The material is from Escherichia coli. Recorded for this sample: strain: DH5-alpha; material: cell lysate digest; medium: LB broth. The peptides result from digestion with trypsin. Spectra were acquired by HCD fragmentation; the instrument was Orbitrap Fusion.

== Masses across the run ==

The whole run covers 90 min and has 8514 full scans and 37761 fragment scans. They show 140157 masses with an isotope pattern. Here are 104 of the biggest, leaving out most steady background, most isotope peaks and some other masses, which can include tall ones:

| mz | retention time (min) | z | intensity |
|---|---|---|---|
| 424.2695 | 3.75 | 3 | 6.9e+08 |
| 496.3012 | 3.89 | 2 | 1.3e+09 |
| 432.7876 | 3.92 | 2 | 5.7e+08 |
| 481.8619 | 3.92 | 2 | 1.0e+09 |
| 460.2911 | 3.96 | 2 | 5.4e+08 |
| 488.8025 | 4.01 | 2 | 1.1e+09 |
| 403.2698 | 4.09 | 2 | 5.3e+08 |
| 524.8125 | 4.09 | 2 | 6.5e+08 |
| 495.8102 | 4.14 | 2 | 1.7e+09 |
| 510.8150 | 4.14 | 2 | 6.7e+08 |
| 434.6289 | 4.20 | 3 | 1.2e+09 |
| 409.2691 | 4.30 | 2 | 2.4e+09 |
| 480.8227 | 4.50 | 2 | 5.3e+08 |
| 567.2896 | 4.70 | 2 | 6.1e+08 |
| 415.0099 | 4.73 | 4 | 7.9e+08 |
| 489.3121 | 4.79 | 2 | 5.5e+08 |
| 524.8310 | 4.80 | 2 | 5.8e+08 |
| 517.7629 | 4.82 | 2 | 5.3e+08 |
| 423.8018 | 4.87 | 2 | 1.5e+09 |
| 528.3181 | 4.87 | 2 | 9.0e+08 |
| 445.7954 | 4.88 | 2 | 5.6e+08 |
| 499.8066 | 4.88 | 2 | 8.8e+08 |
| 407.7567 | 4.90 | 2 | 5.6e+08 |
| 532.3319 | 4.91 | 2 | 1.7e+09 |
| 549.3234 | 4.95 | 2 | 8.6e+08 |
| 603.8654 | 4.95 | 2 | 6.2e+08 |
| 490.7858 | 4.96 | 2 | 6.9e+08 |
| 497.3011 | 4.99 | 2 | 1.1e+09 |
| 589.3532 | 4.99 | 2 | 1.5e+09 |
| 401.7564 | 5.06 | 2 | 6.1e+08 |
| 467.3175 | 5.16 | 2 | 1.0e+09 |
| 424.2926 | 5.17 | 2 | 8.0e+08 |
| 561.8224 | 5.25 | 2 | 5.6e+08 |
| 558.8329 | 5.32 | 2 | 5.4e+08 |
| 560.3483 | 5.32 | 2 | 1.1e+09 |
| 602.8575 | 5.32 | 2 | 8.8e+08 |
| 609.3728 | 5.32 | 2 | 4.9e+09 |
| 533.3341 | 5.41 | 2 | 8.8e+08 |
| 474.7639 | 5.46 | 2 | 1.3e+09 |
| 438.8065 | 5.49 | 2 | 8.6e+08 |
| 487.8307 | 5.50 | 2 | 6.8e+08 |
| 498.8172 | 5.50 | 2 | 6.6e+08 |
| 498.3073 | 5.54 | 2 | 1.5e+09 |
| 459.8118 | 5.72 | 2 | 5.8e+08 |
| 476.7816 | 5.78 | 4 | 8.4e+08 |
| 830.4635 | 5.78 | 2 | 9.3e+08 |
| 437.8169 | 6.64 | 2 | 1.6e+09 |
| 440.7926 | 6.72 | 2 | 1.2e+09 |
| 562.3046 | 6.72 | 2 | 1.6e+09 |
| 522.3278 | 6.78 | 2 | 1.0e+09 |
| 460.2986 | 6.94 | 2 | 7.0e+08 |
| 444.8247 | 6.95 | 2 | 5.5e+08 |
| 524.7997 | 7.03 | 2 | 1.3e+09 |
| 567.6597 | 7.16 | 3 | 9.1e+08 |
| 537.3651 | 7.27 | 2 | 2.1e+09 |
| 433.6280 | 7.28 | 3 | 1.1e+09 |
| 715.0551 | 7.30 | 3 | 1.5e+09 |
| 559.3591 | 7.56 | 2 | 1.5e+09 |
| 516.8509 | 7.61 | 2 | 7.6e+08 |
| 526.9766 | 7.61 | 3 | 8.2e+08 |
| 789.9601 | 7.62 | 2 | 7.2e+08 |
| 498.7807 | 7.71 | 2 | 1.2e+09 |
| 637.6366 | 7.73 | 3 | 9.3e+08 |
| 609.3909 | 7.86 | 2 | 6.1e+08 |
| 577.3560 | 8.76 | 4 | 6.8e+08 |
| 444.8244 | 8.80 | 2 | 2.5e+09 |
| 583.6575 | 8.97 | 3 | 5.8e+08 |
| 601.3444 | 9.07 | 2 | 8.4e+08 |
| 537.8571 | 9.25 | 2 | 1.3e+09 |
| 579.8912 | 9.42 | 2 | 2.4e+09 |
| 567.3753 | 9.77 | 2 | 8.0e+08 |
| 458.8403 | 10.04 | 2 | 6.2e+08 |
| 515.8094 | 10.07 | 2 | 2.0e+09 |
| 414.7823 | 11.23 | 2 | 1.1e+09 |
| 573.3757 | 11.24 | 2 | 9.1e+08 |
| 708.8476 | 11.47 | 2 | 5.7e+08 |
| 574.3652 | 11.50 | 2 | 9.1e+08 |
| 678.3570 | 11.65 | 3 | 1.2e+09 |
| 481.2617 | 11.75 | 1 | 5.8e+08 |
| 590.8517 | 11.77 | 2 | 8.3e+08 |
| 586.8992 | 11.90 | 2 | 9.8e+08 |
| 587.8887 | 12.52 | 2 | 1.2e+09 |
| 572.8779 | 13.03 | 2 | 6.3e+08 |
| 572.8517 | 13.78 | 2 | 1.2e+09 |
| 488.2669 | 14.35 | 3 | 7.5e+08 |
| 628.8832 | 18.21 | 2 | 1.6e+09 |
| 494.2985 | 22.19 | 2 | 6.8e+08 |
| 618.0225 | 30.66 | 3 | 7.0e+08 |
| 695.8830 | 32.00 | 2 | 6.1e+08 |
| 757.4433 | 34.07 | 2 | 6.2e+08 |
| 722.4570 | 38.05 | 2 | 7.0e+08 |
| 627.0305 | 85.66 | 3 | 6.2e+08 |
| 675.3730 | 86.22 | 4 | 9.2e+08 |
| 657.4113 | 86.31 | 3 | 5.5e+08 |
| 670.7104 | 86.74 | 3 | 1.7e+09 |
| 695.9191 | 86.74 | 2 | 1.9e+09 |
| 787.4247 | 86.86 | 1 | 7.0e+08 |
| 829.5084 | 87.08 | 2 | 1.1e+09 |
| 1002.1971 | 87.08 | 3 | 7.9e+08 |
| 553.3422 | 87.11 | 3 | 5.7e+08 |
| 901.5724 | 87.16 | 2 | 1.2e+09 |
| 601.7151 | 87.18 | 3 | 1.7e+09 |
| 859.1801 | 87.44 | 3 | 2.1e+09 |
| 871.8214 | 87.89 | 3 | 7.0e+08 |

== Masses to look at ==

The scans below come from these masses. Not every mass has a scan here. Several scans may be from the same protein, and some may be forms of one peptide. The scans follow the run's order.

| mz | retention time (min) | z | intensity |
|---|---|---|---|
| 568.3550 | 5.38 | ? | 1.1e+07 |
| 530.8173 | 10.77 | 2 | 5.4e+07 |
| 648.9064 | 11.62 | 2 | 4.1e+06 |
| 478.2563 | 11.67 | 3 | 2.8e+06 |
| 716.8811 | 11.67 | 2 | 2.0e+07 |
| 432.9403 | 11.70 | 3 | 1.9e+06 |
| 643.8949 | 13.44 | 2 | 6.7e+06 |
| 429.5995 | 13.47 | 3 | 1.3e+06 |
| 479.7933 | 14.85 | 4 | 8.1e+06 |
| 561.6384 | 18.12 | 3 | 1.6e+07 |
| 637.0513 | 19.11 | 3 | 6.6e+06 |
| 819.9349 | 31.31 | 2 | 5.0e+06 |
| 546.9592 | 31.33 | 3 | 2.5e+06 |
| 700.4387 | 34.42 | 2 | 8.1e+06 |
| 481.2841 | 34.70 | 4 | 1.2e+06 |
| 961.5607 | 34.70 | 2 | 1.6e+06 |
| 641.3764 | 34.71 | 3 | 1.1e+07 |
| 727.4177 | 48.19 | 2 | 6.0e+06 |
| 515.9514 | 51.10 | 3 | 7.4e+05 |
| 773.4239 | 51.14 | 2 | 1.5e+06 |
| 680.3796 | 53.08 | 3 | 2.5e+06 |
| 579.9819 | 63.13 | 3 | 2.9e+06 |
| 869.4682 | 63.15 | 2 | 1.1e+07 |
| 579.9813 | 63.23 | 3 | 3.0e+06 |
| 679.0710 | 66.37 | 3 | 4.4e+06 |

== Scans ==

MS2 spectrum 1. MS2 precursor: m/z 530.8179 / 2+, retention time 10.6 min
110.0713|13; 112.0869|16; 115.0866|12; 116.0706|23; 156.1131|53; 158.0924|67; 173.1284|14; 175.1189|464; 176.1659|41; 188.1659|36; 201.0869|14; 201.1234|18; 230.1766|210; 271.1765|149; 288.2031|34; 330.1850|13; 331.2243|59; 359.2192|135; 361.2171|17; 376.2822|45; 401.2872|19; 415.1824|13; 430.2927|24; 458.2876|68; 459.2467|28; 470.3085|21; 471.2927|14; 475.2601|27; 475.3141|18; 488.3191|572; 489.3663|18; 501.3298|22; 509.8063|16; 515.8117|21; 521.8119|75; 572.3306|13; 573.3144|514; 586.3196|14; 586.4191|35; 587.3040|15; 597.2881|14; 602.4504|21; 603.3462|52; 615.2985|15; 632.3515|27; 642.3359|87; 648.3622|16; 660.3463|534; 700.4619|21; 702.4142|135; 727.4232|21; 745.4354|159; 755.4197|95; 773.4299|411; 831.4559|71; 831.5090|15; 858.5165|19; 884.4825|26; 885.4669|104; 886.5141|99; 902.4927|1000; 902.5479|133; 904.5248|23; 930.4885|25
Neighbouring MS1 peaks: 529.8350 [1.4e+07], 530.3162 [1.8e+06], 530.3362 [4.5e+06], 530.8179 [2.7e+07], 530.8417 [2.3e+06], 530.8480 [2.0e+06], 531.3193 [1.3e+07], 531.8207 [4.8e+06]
Ranking: {"[TMT6plex]-EVDSIIR": "near certain, 98%"}
From: ATP-dependent protease ATPase subunit HslU (hslU, P0A6H6)
Interpreted peaks:
Imm-R-NH3: 112.0869
y1-NH3: 158.0924
internal-SI-CO: 173.1284
y1: 175.1189
internal-SI: 201.1234
y2-NH3: 271.1765
y2: 288.2031
a1: 331.2243
b1: 359.2192
y3: 401.2872
a2: 430.2927
b2: 458.2876
y4-H2O: 470.3085
y4-NH3: 471.2927
y4: 488.3191
parent-H2O^2: 521.8119
b3: 573.3144
y5-NH3: 586.3196
y5: 603.3462
a4: 632.3515
b4-H2O: 642.3359
b4: 660.3463
y6: 702.4142
a5: 745.4354
b5-H2O: 755.4197
b5: 773.4299
a6: 858.5165
b6: 886.5141

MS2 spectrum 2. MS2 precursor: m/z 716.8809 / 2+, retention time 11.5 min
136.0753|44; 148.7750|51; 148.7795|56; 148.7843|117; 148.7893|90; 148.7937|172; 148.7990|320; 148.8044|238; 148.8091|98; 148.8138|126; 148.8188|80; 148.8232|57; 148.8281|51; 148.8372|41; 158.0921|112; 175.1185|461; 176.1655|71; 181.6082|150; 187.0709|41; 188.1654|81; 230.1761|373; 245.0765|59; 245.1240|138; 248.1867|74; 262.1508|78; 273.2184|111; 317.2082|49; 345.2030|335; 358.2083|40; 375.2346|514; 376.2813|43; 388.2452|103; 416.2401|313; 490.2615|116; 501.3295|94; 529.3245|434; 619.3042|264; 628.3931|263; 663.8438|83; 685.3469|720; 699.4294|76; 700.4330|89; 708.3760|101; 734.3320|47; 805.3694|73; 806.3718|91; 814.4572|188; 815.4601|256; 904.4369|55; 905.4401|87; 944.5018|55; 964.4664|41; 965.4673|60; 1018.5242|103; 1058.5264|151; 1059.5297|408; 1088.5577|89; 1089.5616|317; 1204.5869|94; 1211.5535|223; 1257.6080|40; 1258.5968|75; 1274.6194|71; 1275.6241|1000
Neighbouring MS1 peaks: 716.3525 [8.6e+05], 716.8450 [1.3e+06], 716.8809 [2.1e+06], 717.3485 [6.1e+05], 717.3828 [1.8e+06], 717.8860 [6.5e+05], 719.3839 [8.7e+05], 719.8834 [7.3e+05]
Ranking: {"[TMT6plex]-DALVADEDLSR": "near certain, 99%"}
From: ATP-dependent protease ATPase subunit HslU (hslU, P0A6H6)
Interpreted peaks:
y1-NH3: 158.0921
y1: 175.1185
y2-NH3: 245.1240
y2: 262.1508
a1: 317.2082
b1: 345.2030
y3-NH3: 358.2083
y3: 375.2346
a2: 388.2452
b2: 416.2401
y4: 490.2615
a3: 501.3295
b3: 529.3245
y5: 619.3042
b4: 628.3931
b5: 699.4294
parent-NH3^2: 708.3760
y6: 734.3320
y7: 805.3694
b6: 814.4572
y8: 904.4369
b8: 1058.5264
y10: 1088.5577

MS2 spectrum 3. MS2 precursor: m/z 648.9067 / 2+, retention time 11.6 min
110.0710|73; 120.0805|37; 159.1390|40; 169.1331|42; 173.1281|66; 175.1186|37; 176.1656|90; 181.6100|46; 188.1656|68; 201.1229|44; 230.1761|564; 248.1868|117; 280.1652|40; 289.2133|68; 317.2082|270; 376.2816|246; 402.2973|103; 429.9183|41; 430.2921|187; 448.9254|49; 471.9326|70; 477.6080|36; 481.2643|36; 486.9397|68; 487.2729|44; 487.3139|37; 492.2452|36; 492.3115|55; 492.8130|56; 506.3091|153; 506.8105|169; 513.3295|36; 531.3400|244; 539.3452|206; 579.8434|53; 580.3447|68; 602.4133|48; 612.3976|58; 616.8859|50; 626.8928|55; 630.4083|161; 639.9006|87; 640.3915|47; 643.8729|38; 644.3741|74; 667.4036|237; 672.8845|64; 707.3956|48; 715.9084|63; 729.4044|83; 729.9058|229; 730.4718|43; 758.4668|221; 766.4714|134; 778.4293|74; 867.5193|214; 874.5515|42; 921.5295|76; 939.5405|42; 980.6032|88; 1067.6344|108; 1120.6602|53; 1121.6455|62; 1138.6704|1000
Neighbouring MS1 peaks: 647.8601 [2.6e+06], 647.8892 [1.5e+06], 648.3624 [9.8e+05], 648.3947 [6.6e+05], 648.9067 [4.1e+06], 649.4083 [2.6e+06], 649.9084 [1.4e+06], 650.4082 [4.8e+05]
Ranking: {"[TMT6plex]-SITVQYK[TMT6plex]": "near certain, 99%"}
From: ATP-dependent protease ATPase subunit HslU (hslU, P0A6H6)
Interpreted peaks:
a1: 289.2133
b1: 317.2082
y1: 376.2816
a2: 402.2973
b2: 430.2921
b3-H2O: 513.3295
b3: 531.3400
y2: 539.3452
a4: 602.4133
b4-H2O: 612.3976
b4: 630.4083
parent-H2O^2: 639.9006
parent-NH3^2: 640.3915
y3: 667.4036
a5: 730.4718
b5: 758.4668
y4: 766.4714
y5: 867.5193
b6: 921.5295
y6: 980.6032

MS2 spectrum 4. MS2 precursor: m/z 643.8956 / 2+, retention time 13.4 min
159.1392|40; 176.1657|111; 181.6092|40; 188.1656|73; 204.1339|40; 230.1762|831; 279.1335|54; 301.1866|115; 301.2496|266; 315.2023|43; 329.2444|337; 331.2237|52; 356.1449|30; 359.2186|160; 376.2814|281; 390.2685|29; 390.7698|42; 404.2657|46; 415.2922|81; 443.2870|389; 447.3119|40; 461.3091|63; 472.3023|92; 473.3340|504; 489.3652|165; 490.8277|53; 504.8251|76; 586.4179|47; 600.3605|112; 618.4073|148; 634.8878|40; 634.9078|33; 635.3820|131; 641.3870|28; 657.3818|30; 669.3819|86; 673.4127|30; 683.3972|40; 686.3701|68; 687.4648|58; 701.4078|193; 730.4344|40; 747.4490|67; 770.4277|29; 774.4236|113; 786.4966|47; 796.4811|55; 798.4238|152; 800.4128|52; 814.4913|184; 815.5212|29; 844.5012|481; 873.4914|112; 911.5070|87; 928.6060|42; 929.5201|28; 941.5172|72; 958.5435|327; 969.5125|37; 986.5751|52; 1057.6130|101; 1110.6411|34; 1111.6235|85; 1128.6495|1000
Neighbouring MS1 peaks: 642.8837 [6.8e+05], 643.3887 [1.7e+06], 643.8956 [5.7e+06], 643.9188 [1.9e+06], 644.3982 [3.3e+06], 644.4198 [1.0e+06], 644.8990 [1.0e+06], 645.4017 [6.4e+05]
Ranking: {"[TMT6plex]-VNPEELK[TMT6plex]": "near certain, 99%"}
From: ATP-dependent protease ATPase subunit HslU (hslU, P0A6H6)
Interpreted peaks:
a1: 301.2496
b1: 329.2444
internal-PEE: 356.1449
y1: 376.2814
a2: 415.2922
b2: 443.2870
y2: 489.3652
y3: 618.4073
parent-H2O^2: 634.8878
parent-NH3^2: 635.3820
a4: 641.3870
b4: 669.3819
y4-NH3: 730.4344
y4: 747.4490
a5: 770.4277
b5: 798.4238
y5: 844.5012
b6: 911.5070
y6-NH3: 941.5172
y6: 958.5435

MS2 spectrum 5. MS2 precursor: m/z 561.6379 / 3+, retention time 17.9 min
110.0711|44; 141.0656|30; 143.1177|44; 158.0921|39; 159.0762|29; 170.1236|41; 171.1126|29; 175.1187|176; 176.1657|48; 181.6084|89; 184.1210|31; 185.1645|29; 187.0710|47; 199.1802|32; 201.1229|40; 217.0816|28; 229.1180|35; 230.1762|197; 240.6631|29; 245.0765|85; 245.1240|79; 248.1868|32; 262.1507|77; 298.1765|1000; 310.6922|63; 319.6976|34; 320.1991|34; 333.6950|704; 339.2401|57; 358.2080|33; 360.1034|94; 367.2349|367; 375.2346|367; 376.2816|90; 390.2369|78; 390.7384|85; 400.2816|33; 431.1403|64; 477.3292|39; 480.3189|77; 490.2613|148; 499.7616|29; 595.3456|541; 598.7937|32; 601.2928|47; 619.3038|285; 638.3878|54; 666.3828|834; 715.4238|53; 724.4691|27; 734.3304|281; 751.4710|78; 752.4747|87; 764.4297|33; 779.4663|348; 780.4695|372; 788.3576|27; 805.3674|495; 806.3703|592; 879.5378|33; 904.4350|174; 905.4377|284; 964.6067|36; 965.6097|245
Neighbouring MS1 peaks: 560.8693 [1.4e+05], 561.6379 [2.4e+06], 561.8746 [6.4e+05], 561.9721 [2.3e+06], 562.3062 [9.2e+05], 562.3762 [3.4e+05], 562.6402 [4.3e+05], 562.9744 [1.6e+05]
Relative to scan 2, the neutral mass is about 250.14 Da heavier. Shared peaks include scan 2's y1, y2, y3, y4, y5, y6, y7 and y8. Shifted by that mass: that scan's b1 to 595.3456 (b3 here), b2 to 666.3828 (b4 here), b3 to 779.4663 (b5 here).
Ranking: {"[TMT6plex]-HLDALVADEDLSR": "near certain, 99%"}
From: ATP-dependent protease ATPase subunit HslU (hslU, P0A6H6)
Interpreted peaks:
Imm-H: 110.0711
internal-VA-CO: 143.1177
y1-NH3: 158.0921
internal-DA-CO: 159.0762
internal-VA: 171.1126
y1: 175.1187
b1^2: 184.1210
internal-DA: 187.0710
internal-LS: 201.1229
internal-DE-CO: 217.0816
internal-LD: 229.1180
b2^2: 240.6631
internal-DE: 245.0765
y2-NH3: 245.1240
y2: 262.1507
b3^2: 298.1765
b4^2: 333.6950
a1: 339.2401
y3-NH3: 358.2080
internal-DED: 360.1034
b1: 367.2349
y3: 375.2346
b5^2: 390.2369
internal-ADED: 431.1403
b2: 480.3189
y4: 490.2613
b3: 595.3456
y5-H2O: 601.2928
y5: 619.3038
a4: 638.3878
b4: 666.3828
y6: 734.3304
a5: 751.4710
b5: 779.4663
y7-NH3: 788.3576
y7: 805.3674
y8: 904.4350

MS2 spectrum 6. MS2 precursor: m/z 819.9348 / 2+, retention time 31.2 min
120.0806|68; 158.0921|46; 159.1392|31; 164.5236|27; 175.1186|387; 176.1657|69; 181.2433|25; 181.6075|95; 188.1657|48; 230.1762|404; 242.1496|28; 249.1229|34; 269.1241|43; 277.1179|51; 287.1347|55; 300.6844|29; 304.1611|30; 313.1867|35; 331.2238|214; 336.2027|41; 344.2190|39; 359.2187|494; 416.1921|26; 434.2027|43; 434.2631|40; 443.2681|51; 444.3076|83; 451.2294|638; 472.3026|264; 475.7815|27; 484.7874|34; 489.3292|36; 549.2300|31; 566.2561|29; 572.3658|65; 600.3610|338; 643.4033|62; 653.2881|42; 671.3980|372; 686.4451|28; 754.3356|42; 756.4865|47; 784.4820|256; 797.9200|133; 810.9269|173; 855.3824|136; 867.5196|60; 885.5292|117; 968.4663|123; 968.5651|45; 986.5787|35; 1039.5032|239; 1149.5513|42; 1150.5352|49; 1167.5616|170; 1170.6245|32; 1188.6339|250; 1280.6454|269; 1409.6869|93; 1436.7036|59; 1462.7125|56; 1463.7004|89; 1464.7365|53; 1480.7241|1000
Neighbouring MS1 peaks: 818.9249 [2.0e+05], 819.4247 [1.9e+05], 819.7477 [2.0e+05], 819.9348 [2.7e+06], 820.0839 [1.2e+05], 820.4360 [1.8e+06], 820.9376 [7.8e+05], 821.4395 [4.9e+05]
Ranking: {"[TMT6plex]-ELQALTTSDFER": "near certain, 99%"}
From: ATP-dependent protease ATPase subunit HslU (hslU, P0A6H6)
Interpreted peaks:
Imm-F: 120.0806
y1-NH3: 158.0921
y1: 175.1186
internal-LQ: 242.1496
internal-FE-CO: 249.1229
internal-FE: 277.1179
y2-NH3: 287.1347
y2: 304.1611
internal-LQA: 313.1867
y3-NH3: 434.2027
y3: 451.2294
y4-NH3: 549.2300
y4: 566.2561
a3: 572.3658
y5: 653.2881
b4: 671.3980
y6: 754.3356
b5: 784.4820
parent-H2O^2: 810.9269
y7: 855.3824
b6-H2O: 867.5196
b6: 885.5292
y8: 968.4663
b7-H2O: 968.5651
b7: 986.5787
y9: 1039.5032
y10-H2O: 1149.5513
y10-NH3: 1150.5352
y10: 1167.5616
b9-H2O: 1170.6245
b9: 1188.6339
y11: 1280.6454
b11: 1464.7365

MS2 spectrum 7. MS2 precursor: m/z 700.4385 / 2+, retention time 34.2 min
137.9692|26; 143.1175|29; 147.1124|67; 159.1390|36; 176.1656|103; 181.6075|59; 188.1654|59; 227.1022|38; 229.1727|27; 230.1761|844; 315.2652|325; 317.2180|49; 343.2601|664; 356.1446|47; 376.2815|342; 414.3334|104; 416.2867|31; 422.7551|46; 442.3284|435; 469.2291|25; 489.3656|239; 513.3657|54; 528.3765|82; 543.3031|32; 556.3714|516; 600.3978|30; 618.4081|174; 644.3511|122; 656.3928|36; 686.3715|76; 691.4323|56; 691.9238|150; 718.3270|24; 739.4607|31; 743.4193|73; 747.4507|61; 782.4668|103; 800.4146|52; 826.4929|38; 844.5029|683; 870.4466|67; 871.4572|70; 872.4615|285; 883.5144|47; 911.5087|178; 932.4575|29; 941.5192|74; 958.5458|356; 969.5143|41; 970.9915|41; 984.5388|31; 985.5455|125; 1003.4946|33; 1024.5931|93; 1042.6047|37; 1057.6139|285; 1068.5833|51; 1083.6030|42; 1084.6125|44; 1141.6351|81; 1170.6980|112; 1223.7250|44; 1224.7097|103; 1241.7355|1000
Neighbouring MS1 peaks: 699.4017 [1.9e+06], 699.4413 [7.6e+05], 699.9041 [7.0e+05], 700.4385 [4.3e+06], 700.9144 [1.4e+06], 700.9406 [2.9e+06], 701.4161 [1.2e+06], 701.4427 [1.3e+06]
Relative to scan 4, this peptide measures about 113.09 Da heavier. The peaks in common include that scan's y1, y2, y3, y4, y5 and y6. Moved by the same mass: that scan's b1 to 442.3284 (b2 here), b2 to 556.3714 (b3 here), b4 to 782.4668 (b5 here), b5 to 911.5087 (b6 here), b6 to 1024.5931 (b7 here).
Ranking: {"[TMT6plex]-LVNPEELK[TMT6plex]": "near certain, 99%"}
From: ATP-dependent protease ATPase subunit HslU (hslU, P0A6H6)
Interpreted peaks:
internal-PE: 227.1022
a1: 315.2652
b1: 343.2601
y1: 376.2815
a2: 414.3334
y5^2: 422.7551
b2: 442.3284
internal-PEEL: 469.2291
y2: 489.3656
a3: 528.3765
b3: 556.3714
y3-H2O: 600.3978
y3: 618.4081
parent-H2O^2: 691.4323
parent-NH3^2: 691.9238
y4: 747.4507
b5: 782.4668
y5-H2O: 826.4929
y5: 844.5029
a6: 883.5144
b6: 911.5087
y6-NH3: 941.5192
y6: 958.5458
b7: 1024.5931
y7: 1057.6139

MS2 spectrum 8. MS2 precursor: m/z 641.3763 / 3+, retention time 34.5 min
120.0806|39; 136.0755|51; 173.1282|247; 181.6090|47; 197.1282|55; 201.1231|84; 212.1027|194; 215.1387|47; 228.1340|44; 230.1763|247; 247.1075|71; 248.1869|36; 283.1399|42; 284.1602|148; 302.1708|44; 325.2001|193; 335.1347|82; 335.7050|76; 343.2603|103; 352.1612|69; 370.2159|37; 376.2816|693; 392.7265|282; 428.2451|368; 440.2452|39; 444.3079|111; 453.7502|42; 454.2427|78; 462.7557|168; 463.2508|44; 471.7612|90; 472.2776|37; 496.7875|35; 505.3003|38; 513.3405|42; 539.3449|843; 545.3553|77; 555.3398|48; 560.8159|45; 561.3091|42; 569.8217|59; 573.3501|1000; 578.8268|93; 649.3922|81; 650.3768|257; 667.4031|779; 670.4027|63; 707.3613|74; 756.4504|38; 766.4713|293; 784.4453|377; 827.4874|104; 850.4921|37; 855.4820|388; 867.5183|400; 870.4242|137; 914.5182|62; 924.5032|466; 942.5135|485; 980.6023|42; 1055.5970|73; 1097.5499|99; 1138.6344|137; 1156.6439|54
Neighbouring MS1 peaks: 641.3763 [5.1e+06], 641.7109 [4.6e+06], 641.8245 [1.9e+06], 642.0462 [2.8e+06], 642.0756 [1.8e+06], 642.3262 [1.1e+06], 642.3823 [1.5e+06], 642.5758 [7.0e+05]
Compared with scan 3, this peptide measures about 625.31 Da heavier. Shared peaks include scan 3's y1, y2, y3, y4, y5 and y6. Shifted by that mass: scan 3's b1 to 942.5135 (b7 here), b2 to 1055.5970 (b8 here), b3 to 1156.6439 (b9 here).
Ranking: {"[TMT6plex]-LTEPNASITVQYK[TMT6plex]": "near certain, 99%"}
From: ATP-dependent protease ATPase subunit HslU (hslU, P0A6H6)
Interpreted peaks:
Imm-Y: 136.0755
internal-SI-CO: 173.1282
internal-IT-H2O: 197.1282
internal-SI: 201.1231
internal-PN: 212.1027
internal-IT: 215.1387
internal-VQ: 228.1340
internal-PNA: 283.1399
internal-SIT-H2O: 284.1602
internal-SIT: 302.1708
b1: 343.2603
y1: 376.2816
b2: 444.3079
y2: 539.3449
a3: 545.3553
b3-H2O: 555.3398
b3: 573.3501
y3-H2O: 649.3922
y3-NH3: 650.3768
y3: 667.4031
b4: 670.4027
a5: 756.4504
y4: 766.4713
b5: 784.4453
a6: 827.4874
y5-NH3: 850.4921
b6: 855.4820
y5: 867.5183
a7: 914.5182
b7-H2O: 924.5032
b7: 942.5135
y6: 980.6023
b8: 1055.5970
b9-H2O: 1138.6344
b9: 1156.6439

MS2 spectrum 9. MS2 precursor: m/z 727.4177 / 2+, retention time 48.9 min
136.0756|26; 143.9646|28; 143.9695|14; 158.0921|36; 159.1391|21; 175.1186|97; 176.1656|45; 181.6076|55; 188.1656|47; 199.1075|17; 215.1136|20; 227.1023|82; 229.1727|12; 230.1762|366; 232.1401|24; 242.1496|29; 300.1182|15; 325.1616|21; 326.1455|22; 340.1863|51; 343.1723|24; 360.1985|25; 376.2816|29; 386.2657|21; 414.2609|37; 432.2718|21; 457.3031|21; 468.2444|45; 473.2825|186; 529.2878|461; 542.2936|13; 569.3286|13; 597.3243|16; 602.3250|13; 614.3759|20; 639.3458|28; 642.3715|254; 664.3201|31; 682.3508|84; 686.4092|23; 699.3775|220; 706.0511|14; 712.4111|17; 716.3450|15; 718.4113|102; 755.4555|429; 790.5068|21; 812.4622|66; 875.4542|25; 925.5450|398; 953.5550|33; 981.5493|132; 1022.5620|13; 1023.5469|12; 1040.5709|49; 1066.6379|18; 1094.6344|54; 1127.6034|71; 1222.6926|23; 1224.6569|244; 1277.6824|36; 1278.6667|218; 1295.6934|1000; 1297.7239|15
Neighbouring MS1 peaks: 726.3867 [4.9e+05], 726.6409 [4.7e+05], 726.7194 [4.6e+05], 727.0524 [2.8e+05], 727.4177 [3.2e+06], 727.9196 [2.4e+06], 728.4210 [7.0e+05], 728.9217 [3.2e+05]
Ranking: {"[TMT6plex]-PSDLIPELQGR": "near certain, 99%"}
From: ATP-dependent protease ATPase subunit HslU (hslU, P0A6H6)
Interpreted peaks:
y1-NH3: 158.0921
y1: 175.1186
internal-PE-CO: 199.1075
y2-NH3: 215.1136
internal-PE: 227.1023
y2: 232.1401
internal-LQ: 242.1496
internal-IPE: 340.1863
y3-NH3: 343.1723
y3: 360.1985
internal-PELQ: 468.2444
y4: 473.2825
y5: 602.3250
b4: 642.3715
y6-NH3: 682.3508
y6: 699.3775
parent-H2O^2: 718.4113
b5: 755.4555
y7: 812.4622
y8: 925.5450
a7: 953.5550
b7: 981.5493
y9-H2O: 1022.5620
y9-NH3: 1023.5469
y9: 1040.5709
a8: 1066.6379
b8: 1094.6344
y10: 1127.6034
b9: 1222.6926

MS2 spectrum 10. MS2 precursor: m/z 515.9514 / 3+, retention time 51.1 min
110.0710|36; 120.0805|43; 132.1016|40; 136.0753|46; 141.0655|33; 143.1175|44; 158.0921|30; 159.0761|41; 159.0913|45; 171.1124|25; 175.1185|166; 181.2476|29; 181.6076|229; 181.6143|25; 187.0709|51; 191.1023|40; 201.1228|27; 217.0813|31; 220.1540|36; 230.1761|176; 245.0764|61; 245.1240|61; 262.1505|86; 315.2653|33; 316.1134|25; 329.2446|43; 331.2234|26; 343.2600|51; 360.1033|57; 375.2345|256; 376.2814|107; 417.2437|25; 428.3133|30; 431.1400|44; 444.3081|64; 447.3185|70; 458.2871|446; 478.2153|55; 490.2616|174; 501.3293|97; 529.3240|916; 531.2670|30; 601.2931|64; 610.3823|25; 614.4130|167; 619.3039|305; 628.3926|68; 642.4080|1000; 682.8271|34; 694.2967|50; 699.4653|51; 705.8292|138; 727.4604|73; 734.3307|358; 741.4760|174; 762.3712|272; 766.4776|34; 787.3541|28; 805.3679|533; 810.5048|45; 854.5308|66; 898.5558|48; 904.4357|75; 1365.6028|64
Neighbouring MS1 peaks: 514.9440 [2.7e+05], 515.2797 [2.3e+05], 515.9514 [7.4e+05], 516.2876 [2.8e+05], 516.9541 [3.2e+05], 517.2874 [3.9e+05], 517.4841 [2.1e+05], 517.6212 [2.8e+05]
Relative to scan 2, this peptide measures about 113.09 Da heavier. The peaks in common include scan 2's y1, y2, y3, y4, y5, y6, y7 and y8. Moved by the same mass: scan 2's b3 to 642.4080 (b4 here), b4 to 741.4760 (b5 here).
Ranking: {"[TMT6plex]-LDALVADEDLSR": "near certain, 99%"}
From: ATP-dependent protease ATPase subunit HslU (hslU, P0A6H6)
Interpreted peaks:
internal-VA-CO: 143.1175
y1-NH3: 158.0921
internal-DA-CO: 159.0761
internal-VA: 171.1124
y1: 175.1185
internal-DA: 187.0709
internal-LS: 201.1228
internal-DE-CO: 217.0813
internal-DE: 245.0764
y2-NH3: 245.1240
y2: 262.1505
internal-ADE: 316.1134
internal-DED: 360.1033
y3: 375.2345
internal-ADED: 431.1400
y4: 490.2616
y5-H2O: 601.2931
y5: 619.3039
b4: 642.4080
y6: 734.3307
b5: 741.4760
y7-H2O: 787.3541
y7: 805.3679
y8: 904.4357

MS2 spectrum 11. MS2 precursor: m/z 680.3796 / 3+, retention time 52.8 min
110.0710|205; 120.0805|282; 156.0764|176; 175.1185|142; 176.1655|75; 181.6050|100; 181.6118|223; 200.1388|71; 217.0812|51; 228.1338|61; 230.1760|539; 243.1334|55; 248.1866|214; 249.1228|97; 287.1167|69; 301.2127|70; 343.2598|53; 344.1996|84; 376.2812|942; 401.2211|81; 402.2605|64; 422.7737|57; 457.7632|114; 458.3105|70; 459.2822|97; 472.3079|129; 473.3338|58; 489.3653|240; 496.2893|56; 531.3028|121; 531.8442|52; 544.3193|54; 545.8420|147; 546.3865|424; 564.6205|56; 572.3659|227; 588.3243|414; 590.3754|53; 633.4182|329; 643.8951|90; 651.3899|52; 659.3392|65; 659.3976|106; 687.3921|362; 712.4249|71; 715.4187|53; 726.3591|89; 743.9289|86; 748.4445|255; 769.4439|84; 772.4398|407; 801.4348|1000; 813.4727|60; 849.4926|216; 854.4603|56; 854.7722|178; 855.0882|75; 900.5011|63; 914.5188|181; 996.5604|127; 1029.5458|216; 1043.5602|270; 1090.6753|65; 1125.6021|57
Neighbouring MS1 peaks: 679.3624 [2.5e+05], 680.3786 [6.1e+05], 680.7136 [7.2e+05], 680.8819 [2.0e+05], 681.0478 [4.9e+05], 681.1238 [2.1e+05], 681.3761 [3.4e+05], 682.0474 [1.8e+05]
Ranking: {"[TMT6plex]-ATEGVNIEFTDSGIK[TMT6plex]": "near certain, 99%"}
From: ATP-dependent protease ATPase subunit HslU (hslU, P0A6H6)
Interpreted peaks:
Imm-F: 120.0805
internal-NI-CO: 200.1388
internal-NI: 228.1338
internal-IE: 243.1334
internal-FT: 249.1228
b1: 301.2127
y1: 376.2812
b2: 402.2605
y2: 489.3653
b3: 531.3028
y3: 546.3865
b4: 588.3243
y4: 633.4182
a5: 659.3976
b5: 687.3921
y5: 748.4445
b6: 801.4348
y6: 849.4926
b7: 914.5188
y7: 996.5604
b8: 1043.5602
y8: 1125.6021

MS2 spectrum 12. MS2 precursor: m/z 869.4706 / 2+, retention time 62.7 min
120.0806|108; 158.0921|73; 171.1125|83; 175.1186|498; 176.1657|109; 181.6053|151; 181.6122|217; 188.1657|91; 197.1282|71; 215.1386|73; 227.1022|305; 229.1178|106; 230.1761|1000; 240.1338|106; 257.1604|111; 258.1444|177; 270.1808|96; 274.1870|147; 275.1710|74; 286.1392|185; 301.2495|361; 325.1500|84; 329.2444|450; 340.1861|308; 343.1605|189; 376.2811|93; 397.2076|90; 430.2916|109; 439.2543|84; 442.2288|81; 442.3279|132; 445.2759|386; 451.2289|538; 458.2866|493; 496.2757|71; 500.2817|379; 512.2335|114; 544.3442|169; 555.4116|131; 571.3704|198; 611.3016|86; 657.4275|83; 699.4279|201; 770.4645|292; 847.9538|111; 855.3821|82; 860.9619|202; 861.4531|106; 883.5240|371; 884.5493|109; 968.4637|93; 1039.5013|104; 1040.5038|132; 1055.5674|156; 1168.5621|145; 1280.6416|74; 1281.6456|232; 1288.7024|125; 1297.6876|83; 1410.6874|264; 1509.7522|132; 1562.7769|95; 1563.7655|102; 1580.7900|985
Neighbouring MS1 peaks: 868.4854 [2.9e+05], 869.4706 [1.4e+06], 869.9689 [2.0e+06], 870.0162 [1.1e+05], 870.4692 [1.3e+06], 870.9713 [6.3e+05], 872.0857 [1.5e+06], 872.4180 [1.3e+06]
Relative to scan 6, this peptide measures about 99.07 Da heavier. Shared peaks include that scan's y1, y3, y7, y8, y9 and y11. Moved by the same mass: that scan's b4 to 770.4645 (b5 here).
Ranking: {"[TMT6plex]-VELQALTTSDFER": "near certain, 99%"}
From: ATP-dependent protease ATPase subunit HslU (hslU, P0A6H6)
Interpreted peaks:
Imm-F: 120.0806
y1-NH3: 158.0921
y1: 175.1186
a1: 301.2495
b1: 329.2444
a2: 430.2916
internal-ELQA: 442.2288
y3: 451.2289
b2: 458.2866
b3: 571.3704
b4: 699.4279
b5: 770.4645
y7: 855.3821
parent-NH3^2: 860.9619
y8: 968.4637
y9: 1039.5013
y9 iso1: 1040.5038
y11: 1280.6416

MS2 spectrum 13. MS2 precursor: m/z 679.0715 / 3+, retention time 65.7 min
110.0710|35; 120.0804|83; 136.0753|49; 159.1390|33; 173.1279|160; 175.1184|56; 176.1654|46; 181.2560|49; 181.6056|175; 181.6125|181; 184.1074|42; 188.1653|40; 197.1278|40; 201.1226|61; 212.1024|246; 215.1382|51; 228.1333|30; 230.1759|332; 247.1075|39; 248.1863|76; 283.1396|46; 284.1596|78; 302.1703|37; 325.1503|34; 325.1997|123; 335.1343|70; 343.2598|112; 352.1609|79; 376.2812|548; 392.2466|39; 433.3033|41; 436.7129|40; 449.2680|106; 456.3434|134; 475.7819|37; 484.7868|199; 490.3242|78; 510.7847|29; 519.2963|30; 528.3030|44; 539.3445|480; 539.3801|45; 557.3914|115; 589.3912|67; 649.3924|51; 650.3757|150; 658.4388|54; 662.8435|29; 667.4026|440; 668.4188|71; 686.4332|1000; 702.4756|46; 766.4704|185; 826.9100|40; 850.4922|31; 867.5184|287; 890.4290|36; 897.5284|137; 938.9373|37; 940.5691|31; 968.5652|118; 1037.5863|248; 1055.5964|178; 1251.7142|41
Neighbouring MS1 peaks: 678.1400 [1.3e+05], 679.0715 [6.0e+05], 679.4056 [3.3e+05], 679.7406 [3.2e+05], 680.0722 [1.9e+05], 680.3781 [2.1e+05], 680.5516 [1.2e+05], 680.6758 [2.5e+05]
Relative to scan 8, the neutral mass is about 113.09 Da heavier. The peaks in common include that scan's b1, y1, y2, y3, y4 and y5. Moved by the same mass: scan 8's b2 to 557.3914 (b3 here), b3 to 686.4332 (b4 here), b5 to 897.5284 (b6 here), b6 to 968.5652 (b7 here), b7 to 1055.5964 (b8 here).
Ranking: {"[TMT6plex]-ILTEPNASITVQYK[TMT6plex]": "near certain, 99%"}
From: ATP-dependent protease ATPase subunit HslU (hslU, P0A6H6)
Interpreted peaks:
Imm-Y: 136.0753
internal-SI-CO: 173.1279
internal-PN-CO: 184.1074
internal-LT-H2O: 197.1278
internal-SI: 201.1226
internal-PN: 212.1024
internal-LT: 215.1382
internal-PNA: 283.1396
b1: 343.2598
y1: 376.2812
b2: 456.3434
y2: 539.3445
b3-H2O: 539.3801
b3: 557.3914
y3-H2O: 649.3924
y3-NH3: 650.3757
a4: 658.4388
y3: 667.4026
b4-H2O: 668.4188
b4: 686.4332
y4: 766.4704
y5-NH3: 850.4922
y5: 867.5184
b6: 897.5284
a7: 940.5691
b7: 968.5652
b8-H2O: 1037.5863
b8: 1055.5964
b10-H2O: 1251.7142

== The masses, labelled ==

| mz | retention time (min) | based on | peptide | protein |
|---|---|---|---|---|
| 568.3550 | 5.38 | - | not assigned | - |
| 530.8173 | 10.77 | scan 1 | [TMT6plex]-EVDSIIR | hslU |
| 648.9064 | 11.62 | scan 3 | [TMT6plex]-SITVQYK[TMT6plex] | hslU |
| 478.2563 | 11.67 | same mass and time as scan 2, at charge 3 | [TMT6plex]-DALVADEDLSR | hslU |
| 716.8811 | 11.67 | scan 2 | [TMT6plex]-DALVADEDLSR | hslU |
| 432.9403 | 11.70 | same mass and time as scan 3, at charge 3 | [TMT6plex]-SITVQYK[TMT6plex] | hslU |
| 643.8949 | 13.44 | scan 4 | [TMT6plex]-VNPEELK[TMT6plex] | hslU |
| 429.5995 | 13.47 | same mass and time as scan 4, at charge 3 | [TMT6plex]-VNPEELK[TMT6plex] | hslU |
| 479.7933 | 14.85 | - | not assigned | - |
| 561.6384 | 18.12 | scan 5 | [TMT6plex]-HLDALVADEDLSR | hslU |
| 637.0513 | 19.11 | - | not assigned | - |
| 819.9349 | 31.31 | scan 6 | [TMT6plex]-ELQALTTSDFER | hslU |
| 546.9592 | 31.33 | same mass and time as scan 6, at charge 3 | [TMT6plex]-ELQALTTSDFER | hslU |
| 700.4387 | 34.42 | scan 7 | [TMT6plex]-LVNPEELK[TMT6plex] | hslU |
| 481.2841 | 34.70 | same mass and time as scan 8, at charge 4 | [TMT6plex]-LTEPNASITVQYK[TMT6plex] | hslU |
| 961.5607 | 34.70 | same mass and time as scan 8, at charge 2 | [TMT6plex]-LTEPNASITVQYK[TMT6plex] | hslU |
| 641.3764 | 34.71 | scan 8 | [TMT6plex]-LTEPNASITVQYK[TMT6plex] | hslU |
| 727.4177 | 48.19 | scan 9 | [TMT6plex]-PSDLIPELQGR | hslU |
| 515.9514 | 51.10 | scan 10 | [TMT6plex]-LDALVADEDLSR | hslU |
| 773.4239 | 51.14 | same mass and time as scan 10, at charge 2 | [TMT6plex]-LDALVADEDLSR | hslU |
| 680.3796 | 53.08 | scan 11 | [TMT6plex]-ATEGVNIEFTDSGIK[TMT6plex] | hslU |
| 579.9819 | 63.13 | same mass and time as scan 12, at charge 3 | [TMT6plex]-VELQALTTSDFER | hslU |
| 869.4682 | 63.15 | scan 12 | [TMT6plex]-VELQALTTSDFER | hslU |
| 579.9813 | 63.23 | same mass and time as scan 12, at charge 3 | [TMT6plex]-VELQALTTSDFER | hslU |
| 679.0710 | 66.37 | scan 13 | [TMT6plex]-ILTEPNASITVQYK[TMT6plex] | hslU |

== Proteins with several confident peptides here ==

- Scans 1, 2, 3, 4, 5, 6, 7, 8, 9, 10, 11, 12 and 13: 13 peptides of ATP-dependent protease ATPase subunit HslU (hslU, P0A6H6). These scans cover residues 95-101, 233-240, 315-325, 330-356, 360-374 and 428-440 of its 443 residues.